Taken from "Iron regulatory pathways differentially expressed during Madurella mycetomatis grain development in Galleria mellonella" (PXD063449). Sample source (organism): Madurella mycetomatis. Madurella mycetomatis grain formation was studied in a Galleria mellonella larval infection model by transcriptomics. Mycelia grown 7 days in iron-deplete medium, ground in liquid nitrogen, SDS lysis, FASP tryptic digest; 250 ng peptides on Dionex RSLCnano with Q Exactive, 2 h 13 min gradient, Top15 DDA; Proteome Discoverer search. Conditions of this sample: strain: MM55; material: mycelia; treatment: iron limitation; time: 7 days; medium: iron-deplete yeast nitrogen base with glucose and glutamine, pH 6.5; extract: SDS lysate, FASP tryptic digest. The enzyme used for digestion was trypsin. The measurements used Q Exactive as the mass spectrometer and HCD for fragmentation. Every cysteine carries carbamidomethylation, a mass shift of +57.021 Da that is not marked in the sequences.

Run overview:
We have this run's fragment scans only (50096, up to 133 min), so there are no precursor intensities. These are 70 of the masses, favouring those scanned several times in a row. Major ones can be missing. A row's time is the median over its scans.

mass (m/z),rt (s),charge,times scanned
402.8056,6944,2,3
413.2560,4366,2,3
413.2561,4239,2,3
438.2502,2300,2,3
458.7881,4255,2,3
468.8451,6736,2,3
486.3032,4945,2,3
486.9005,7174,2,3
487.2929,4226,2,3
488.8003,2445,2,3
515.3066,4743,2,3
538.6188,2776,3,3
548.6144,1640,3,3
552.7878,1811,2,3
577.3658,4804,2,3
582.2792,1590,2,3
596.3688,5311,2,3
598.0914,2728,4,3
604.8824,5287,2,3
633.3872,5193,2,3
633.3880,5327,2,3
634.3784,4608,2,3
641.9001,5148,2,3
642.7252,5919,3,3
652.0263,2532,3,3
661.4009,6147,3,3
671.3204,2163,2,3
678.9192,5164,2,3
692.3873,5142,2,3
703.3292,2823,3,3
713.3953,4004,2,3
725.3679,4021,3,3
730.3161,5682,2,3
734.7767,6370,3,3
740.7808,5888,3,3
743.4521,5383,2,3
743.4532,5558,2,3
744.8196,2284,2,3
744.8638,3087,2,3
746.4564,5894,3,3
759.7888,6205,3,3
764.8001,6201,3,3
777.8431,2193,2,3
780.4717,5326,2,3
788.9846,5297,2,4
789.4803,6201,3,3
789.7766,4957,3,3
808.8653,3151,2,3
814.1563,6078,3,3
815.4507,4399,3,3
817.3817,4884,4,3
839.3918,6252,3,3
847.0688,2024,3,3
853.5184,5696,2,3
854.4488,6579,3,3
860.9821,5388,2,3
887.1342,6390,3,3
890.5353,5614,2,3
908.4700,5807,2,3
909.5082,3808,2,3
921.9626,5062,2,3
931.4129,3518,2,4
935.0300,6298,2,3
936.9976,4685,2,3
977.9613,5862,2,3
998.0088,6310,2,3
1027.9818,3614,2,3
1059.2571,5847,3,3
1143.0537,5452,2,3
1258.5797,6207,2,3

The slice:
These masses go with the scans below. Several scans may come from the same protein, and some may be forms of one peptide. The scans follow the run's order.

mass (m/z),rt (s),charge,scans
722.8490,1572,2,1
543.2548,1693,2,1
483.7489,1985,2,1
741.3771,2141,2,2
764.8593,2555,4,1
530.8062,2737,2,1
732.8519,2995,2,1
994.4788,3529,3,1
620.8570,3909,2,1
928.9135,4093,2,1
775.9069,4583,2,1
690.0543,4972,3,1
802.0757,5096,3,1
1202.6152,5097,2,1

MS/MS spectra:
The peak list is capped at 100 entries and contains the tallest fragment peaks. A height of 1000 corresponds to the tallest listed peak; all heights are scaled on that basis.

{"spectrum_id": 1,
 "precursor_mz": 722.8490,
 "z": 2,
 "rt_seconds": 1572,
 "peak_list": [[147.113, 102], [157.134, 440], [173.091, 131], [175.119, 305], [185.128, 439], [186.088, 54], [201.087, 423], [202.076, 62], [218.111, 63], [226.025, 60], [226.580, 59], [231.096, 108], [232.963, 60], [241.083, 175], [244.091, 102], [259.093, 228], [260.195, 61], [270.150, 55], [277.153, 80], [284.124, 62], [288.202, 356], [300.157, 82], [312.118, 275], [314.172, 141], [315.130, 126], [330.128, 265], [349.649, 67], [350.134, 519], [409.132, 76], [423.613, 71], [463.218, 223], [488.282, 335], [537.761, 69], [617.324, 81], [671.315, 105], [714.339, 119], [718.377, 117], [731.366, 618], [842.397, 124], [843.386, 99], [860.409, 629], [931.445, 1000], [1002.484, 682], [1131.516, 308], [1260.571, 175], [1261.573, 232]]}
Fragment ions: 175.12 [y_1 +R], 288.20 [y_2 +L], 488.28 [y_4 +AE], 617.32 [y_5 +E], 731.37 [y_6 +N], 860.41 [y_7 +E], 931.45 [y_8 +A], 1002.48 [y_9 +A], 1131.52 [y_10 +E], 1260.57 [y_11 +E], 185.13 [b_2 +LA], 314.17 [b_3 +E], 842.40 [y_7-18], 843.39 [y_7-17], 157.13 [a_2], 173.09 [int AE-28], 201.09 [int AE], 231.10 [int EE-28], 241.08 [int EE-18], 244.09 [int EN], 259.09 [int EE], 312.12 [int AEE-18], 315.13 [int AEN], 330.13 [int AEE], 1261.57 [y_11 isotope]
Peptide: LAEEAAENEAELR
Assignment confidence: very high
Competing matches: none in contention

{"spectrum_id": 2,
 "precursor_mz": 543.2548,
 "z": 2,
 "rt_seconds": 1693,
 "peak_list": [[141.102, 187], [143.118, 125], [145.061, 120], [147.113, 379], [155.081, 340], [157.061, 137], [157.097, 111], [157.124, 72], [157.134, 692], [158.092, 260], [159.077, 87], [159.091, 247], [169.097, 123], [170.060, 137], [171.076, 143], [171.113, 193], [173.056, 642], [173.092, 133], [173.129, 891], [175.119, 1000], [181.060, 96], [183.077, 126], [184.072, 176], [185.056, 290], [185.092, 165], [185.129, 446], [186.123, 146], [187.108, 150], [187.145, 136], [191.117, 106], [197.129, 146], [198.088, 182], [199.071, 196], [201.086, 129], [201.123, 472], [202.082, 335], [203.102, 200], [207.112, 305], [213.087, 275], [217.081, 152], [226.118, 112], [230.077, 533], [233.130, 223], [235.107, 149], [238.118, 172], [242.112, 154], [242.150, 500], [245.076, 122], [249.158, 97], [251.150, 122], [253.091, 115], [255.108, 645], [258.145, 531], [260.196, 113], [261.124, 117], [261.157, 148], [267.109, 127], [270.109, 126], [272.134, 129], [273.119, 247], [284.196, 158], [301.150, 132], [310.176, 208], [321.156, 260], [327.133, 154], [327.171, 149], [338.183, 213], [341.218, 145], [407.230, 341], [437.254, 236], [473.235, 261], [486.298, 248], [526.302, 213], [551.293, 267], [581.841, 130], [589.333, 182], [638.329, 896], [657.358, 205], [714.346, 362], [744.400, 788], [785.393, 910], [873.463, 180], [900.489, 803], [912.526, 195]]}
Fragment ions: 175.12 [y_1 +R], 338.18 [y_2 +Y], 437.25 [y_3 +V], 551.29 [y_4 +N], 638.33 [y_5 +S], 785.39 [y_6 +F], 173.06 [b_2 +GD], 230.08 [b_3 +G], 158.09 [y_1-17], 321.16 [y_2-17], 145.06 [a_2], 202.08 [a_3], 301.15 [int SNV]
Peptide: GDGAFSNVYR
Assignment confidence: very high
Competing matches: none in contention

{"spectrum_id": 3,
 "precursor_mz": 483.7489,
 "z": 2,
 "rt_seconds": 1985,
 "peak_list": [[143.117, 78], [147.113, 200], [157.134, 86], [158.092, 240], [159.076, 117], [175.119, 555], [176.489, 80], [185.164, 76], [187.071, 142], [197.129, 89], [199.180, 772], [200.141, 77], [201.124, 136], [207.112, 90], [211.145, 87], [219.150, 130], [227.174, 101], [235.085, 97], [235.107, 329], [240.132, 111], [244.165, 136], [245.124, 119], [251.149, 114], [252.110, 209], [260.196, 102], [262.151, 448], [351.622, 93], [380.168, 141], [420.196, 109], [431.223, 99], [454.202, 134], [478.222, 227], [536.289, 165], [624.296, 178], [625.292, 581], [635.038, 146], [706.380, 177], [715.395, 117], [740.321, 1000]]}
Fragment ions: 175.12 [y_1 +R], 262.15 [y_2 +S], 478.22 [y_4 +SE], 625.29 [y_5 +F], 740.32 [y_6 +D], 227.17 [b_2 +LI], 158.09 [y_1-17], 245.12 [y_2-17], 199.18 [a_2], 207.11 [int FS-28], 235.11 [int FS]
Peptide: LIDFSESR
Assignment confidence: high
Competing matches: none in contention

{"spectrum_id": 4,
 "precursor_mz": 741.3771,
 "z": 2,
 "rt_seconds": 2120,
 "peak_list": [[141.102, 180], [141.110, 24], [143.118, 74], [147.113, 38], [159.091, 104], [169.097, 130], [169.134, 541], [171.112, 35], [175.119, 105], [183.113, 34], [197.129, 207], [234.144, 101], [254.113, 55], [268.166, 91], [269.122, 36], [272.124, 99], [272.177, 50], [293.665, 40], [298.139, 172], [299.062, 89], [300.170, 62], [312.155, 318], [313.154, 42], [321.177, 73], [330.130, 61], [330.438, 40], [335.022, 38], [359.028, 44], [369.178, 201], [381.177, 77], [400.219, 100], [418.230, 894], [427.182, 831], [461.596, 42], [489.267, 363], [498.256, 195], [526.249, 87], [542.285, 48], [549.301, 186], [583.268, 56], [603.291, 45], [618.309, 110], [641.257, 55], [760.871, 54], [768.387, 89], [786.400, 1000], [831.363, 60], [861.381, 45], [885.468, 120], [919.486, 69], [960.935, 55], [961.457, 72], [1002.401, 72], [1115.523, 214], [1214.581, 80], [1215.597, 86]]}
Fragment ions: 147.11 [y_1 +K], 234.14 [y_2 +S], 321.18 [y_3 +S], 418.23 [y_4 +P], 489.27 [y_5 +A], 618.31 [y_6 +E], 786.40 [y_8 +PA], 885.47 [y_9 +V], 1115.52 [y_11 +DD], 1214.58 [y_12 +V], 171.11 [b_2 +GL], 268.17 [b_3 +P], 400.22 [y_4-18], 768.39 [y_8-18], 143.12 [a_2], 141.10 [int PA-28], 169.10 [int PA], 169.13 [int PV-28], 197.13 [int PV], 254.11 [int AEA-18], 272.12 [int AEA], 298.14 [int PAE], 312.16 [int PVD], 330.13 [int VDD], 369.18 [int PAEA], 427.18 [int PVDD], 526.25 [int PVDDV]
Peptide: GLPVDDVPAEAPSSK
Assignment confidence: very high
Competing matches: none in contention

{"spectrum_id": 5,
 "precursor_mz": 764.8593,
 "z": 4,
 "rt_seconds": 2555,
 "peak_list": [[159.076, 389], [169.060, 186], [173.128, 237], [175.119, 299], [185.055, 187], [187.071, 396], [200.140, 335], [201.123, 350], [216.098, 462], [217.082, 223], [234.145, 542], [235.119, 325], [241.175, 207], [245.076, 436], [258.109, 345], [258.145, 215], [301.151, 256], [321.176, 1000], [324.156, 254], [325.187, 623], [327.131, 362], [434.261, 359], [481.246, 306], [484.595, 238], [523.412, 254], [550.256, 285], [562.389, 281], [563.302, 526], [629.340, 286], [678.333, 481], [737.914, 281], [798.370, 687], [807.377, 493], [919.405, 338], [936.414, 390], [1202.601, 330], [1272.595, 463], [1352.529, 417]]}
Fragment ions: 234.15 [y_2 +SK], 321.18 [y_3 +S], 434.26 [y_4 +L], 563.30 [y_5 +E], 678.33 [y_6 +D], 807.38 [y_7 +E], 936.41 [y_8 +E], 1352.53 [y_12], 187.07 [b_2 +EG], 258.11 [b_3 +A], 169.06 [b_2-18], 481.25 [b_5-18], 159.08 [a_2], 173.13 [int LS-28], 201.12 [int LS], 216.10 [int TN], 217.08 [int DE-28], 235.12 [int PH], 245.08 [int DE], 301.15 [int GDK]
Peptide: EGALQTNIDGDKPHILGDEDEEDELSSK at M+2
Assignment confidence: high
Competing matches: none in contention

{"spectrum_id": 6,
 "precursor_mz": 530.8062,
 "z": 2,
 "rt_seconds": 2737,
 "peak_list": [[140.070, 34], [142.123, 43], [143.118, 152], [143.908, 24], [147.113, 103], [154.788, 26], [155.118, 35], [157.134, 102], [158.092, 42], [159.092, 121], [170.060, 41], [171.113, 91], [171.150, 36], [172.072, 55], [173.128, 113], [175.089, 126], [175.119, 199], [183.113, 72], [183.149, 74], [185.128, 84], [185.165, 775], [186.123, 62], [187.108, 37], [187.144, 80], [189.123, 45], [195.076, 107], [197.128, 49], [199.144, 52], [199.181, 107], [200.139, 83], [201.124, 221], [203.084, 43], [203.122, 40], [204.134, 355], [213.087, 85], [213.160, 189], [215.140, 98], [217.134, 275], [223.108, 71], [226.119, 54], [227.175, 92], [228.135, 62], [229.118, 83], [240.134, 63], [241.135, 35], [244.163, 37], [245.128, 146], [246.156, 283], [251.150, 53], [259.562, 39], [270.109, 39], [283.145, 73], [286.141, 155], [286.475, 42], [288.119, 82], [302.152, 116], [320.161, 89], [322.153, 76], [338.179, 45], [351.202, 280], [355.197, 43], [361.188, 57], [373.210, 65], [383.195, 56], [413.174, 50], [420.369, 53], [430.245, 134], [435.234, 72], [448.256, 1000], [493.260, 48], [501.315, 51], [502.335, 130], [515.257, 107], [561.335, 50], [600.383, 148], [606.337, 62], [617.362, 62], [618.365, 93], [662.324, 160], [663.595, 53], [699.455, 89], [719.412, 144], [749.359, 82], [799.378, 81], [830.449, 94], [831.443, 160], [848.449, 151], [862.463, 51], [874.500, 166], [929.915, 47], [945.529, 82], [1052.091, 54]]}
Fragment ions: 147.11 [y_1 +K], 204.13 [y_2 +G], 351.20 [y_3 +F], 448.26 [y_4 +P], 561.34 [y_5 +L], 618.37 [y_6 +G], 719.41 [y_7 +T], 848.45 [y_8 +E], 213.16 [b_2 +LV], 186.12 [y_2-18], 187.11 [y_2-17], 430.25 [y_4-18], 830.45 [y_8-18], 185.17 [a_2], 270.11 [int ETG-18], 288.12 [int ETG], 302.15 [int PFG]
Peptide: LVETGLPFGK
Assignment confidence: very high
Competing matches: none in contention

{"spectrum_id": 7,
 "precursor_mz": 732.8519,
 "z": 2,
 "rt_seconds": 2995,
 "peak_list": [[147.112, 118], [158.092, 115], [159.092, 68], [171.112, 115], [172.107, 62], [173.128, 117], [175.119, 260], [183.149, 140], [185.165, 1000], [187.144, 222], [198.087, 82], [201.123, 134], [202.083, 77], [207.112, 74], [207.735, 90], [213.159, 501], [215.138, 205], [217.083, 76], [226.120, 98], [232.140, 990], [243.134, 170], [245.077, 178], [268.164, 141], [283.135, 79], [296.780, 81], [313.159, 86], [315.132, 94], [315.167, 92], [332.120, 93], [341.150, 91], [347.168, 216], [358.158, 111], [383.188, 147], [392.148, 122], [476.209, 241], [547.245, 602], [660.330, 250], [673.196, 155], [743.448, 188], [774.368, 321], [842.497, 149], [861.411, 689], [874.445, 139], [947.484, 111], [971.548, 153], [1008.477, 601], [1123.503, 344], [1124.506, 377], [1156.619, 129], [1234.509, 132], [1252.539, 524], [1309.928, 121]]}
Fragment ions: 175.12 [y_1 +R], 232.14 [y_2 +G], 347.17 [y_3 +D], 476.21 [y_4 +E], 547.25 [y_5 +A], 660.33 [y_6 +L], 774.37 [y_7 +N], 861.41 [y_8 +S], 1008.48 [y_9 +F], 1123.50 [y_10 +D], 1252.54 [y_11 +E], 213.16 [b_2 +VL], 158.09 [y_1-17], 185.17 [a_2], 202.08 [int SN], 215.14 [int LE-28], 217.08 [int ED-28], 243.13 [int LE], 245.08 [int ED], 315.17 [int SNL], 358.16 [int LED], 392.15 [int EDF], 1124.51 [y_10 isotope]
Peptide: VLEDFSNLAEDGR
Assignment confidence: very high
Competing matches: none in contention

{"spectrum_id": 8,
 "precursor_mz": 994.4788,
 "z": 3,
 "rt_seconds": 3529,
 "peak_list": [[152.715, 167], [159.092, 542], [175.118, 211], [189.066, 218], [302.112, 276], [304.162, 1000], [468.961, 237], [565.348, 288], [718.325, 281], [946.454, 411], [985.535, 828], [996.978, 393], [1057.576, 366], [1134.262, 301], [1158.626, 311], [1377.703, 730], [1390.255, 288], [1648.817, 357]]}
Fragment ions: 175.12 [y_1 +R], 304.16 [y_2 +E], 985.54 [y_8], 1377.70 [y_12], 946.45 [y_17^2+], 996.98 [y_18^2+ +T], 302.11 [int WD], 159.09 [W immonium]
Peptide: IVWDNQTMTPCGTVGYTAPEIVKDER at M+1
Assignment confidence: low
Competing matches: none in contention

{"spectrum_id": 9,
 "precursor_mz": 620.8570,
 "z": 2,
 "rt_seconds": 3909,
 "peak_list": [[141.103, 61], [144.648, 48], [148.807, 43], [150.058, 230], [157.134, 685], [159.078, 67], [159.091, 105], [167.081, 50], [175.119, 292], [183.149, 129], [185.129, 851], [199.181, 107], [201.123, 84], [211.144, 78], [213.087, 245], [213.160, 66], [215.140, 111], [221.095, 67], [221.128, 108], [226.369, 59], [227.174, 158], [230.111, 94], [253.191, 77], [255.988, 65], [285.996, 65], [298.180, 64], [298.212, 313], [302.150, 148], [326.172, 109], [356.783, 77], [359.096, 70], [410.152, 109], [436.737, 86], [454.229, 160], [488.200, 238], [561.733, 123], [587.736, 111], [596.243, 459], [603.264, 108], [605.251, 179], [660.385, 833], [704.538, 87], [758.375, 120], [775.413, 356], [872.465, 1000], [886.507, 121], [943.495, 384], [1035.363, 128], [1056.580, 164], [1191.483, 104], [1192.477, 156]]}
Fragment ions: 175.12 [y_1 +R], 660.39 [y_5], 775.41 [y_6 +D], 872.47 [y_7 +P], 436.74 [y_7^2+], 943.50 [y_8 +A], 1056.58 [y_9 +L], 185.13 [b_2 +AL], 298.21 [b_3 +L], 157.13 [a_2], 199.18 [int LL-28], 213.09 [int PD], 227.17 [int LL], 326.17 [int PDL], 454.23 [int PDLQ]
Peptide: ALLAPDLQMLR
Assignment confidence: very high
Competing matches: none in contention

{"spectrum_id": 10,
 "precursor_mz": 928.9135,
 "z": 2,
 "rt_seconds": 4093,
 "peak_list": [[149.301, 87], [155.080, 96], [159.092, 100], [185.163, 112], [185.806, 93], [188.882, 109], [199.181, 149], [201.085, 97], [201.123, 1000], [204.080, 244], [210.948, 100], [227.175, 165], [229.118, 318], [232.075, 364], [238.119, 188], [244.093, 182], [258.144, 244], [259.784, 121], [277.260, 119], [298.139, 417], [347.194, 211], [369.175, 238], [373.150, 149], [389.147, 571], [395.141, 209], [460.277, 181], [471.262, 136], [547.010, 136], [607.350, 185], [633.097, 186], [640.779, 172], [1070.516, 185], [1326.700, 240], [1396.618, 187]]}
Fragment ions: 347.19 [y_3 +AEK], 460.28 [y_4 +L], 607.35 [y_5 +F], 1070.52 [y_9], 1396.62 [y_11 +YY], 229.12 [b_2 +DI], 389.15 [b_3 +C], 258.14 [y_2-18], 201.12 [a_2], 204.08 [int CA-28], 232.08 [int CA], 244.09 [int NE], 395.14 [int CAY]
Peptide: DICAYYGYNEFLAEK at M+1
Assignment confidence: very high
Competing matches: none in contention

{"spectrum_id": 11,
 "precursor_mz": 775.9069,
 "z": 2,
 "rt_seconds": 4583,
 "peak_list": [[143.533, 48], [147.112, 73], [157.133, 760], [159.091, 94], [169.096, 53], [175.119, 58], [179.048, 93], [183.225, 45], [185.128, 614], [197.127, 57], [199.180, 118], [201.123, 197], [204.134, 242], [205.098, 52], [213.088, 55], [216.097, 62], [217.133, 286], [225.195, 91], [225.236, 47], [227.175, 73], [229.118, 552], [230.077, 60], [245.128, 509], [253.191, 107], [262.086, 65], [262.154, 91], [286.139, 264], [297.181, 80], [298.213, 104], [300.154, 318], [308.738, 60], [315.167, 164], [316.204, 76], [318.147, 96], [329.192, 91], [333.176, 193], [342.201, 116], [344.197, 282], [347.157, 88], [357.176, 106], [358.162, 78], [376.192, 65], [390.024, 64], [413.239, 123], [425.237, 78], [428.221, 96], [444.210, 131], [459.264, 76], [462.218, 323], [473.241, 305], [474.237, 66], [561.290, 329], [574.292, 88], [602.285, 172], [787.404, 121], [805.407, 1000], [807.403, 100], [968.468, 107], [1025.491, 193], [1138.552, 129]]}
Fragment ions: 147.11 [y_1 +K], 204.13 [y_2 +G], 333.18 [y_3 +E], 462.22 [y_4 +E], 561.29 [y_5 +V], 805.41 [y_7 +PF], 968.47 [y_8 +Y], 1025.49 [y_9 +G], 185.13 [b_2 +AL], 298.21 [b_3 +I], 413.24 [b_4 +D], 315.17 [y_3-18], 444.21 [y_4-18], 787.40 [y_7-18], 157.13 [a_2], 199.18 [int LI-28], 201.12 [int ID-28], 217.13 [int PF-28], 227.18 [int LI], 229.12 [int ID], 245.13 [int PF], 286.14 [int DLG], 342.20 [int LID], 344.20 [int PFV], 358.16 [int VEE], 473.24 [int PFVE], 602.29 [int PFVEE]
Peptide: ALIDLGYPFVEEGK
Assignment confidence: very high
Competing matches: none in contention

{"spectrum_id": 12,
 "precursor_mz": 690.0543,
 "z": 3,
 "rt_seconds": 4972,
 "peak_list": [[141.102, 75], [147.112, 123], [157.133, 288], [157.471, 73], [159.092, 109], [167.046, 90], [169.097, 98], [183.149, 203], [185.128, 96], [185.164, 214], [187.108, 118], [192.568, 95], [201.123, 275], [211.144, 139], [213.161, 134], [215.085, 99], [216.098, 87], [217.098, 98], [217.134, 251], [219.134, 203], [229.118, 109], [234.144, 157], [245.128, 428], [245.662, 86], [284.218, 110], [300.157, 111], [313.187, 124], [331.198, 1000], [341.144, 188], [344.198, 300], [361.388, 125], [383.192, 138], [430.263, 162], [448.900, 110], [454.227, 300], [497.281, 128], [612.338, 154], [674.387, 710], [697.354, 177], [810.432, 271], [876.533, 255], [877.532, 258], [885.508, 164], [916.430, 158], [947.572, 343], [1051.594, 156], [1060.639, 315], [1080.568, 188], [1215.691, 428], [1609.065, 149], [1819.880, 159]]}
Fragment ions: 147.11 [y_1 +K], 234.14 [y_2 +S], 331.20 [y_3 +P], 430.26 [y_4 +V], 674.39 [y_6 +PF], 229.12 [b_2 +DI], 697.35 [b_6], 810.43 [b_7 +I], 313.19 [y_3-18], 201.12 [a_2], 341.14 [int PEN], 344.20 [int PFV], 454.23 [int PENI]
Peptide: DIKPENILFNPIPFVPSK
Assignment confidence: high
Competing matches: none in contention

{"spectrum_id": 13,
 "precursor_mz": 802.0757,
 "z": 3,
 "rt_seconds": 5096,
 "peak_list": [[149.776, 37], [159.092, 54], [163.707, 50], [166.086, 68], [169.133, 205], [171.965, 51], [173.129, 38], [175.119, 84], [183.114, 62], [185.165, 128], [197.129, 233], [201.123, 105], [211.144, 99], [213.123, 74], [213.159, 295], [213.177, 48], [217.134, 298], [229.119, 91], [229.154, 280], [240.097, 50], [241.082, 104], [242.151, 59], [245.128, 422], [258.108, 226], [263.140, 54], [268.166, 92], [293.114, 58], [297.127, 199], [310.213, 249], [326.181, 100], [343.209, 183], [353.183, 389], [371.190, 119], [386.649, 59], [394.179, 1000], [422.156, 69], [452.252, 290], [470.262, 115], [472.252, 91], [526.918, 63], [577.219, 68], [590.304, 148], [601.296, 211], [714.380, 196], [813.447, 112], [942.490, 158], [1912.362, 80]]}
Fragment ions: 175.12 [y_1 +R], 343.21 [y_3 +PA], 472.25 [y_4 +E], 601.30 [y_5 +E], 714.38 [y_6 +L], 813.45 [y_7 +V], 942.49 [y_8 +E], 201.12 [b_2 +LS], 326.18 [y_3-17], 183.11 [b_2-18], 173.13 [a_2]
Peptide: LSTGELVLYEEEVEVLEEPAR
Assignment confidence: high
Competing matches: none in contention

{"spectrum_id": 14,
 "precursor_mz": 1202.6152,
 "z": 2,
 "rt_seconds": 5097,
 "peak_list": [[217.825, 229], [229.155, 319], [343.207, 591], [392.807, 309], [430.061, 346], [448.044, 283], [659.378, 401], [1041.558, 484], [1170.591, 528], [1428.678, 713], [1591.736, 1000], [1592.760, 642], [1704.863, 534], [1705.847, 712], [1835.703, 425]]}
Fragment ions: 343.21 [y_3 +PAR], 1041.56 [y_9], 1170.59 [y_10 +E], 1428.68 [y_12 +EE], 1591.74 [y_13 +Y]
Peptide: LSTGELVLYEEEVEVLEEPAR
Assignment confidence: high
Competing matches: none in contention

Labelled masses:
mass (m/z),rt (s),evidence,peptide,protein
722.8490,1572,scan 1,LAEEAAENEAELR,Nucleolar protein 2 (A0A175WAP1)
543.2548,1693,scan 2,GDGAFSNVYR,Serine/threonine-protein kinase srk1 (A0A175W7C1)
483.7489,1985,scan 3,LIDFSESR,Serine/threonine-protein kinase srk1 (A0A175W7C1)
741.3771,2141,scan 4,GLPVDDVPAEAPSSK,Nucleolar protein 2 (A0A175WAP1)
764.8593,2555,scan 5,EGALQTNIDGDKPHILGDEDEEDELSSK at M+2,Nucleolar protein 2 (A0A175WAP1)
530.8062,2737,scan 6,LVETGLPFGK,Nucleolar protein 2 (A0A175WAP1)
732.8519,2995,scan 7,VLEDFSNLAEDGR,Nucleolar protein 2 (A0A175WAP1)
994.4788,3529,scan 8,IVWDNQTMTPCGTVGYTAPEIVKDER at M+1 (uncertain),"Serine/threonine-protein kinase srk1 (A0A175W7C1), if the peptide is right"
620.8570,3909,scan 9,ALLAPDLQMLR,Nucleolar protein 2 (A0A175WAP1)
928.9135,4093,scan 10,DICAYYGYNEFLAEK at M+1,Nucleolar protein 2 (A0A175WAP1)
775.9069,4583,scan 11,ALIDLGYPFVEEGK,DUF8035 domain-containing protein (A0A175W2B5)
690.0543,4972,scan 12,DIKPENILFNPIPFVPSK,Serine/threonine-protein kinase srk1 (A0A175W7C1)
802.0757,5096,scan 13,LSTGELVLYEEEVEVLEEPAR,DUF8035 domain-containing protein (A0A175W2B5)
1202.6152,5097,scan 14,LSTGELVLYEEEVEVLEEPAR,DUF8035 domain-containing protein (A0A175W2B5)

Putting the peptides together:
- Scans 1, 4, 5, 6, 7, 9 and 10: 7 peptides of Nucleolar protein 2 (MMYC01_202946, A0A175WAP1). These scans cover residues 29-43, 188-228, 231-241, 250-262, 274-288 and 541-550 of its 702 residues.
- Scans 2, 3 and 12: 3 peptides of Serine/threonine-protein kinase srk1 (MMYC01_203518, A0A175W7C1). These scans cover residues 112-121, 168-175 and 229-246 of its 582 residues. Scan 8 may belong here too.
- Scans 11, 13 and 14: 2 peptides of DUF8035 domain-containing protein (MMYC01_204792, A0A175W2B5). These scans cover residues 288-301 and 491-511 of its 532 residues.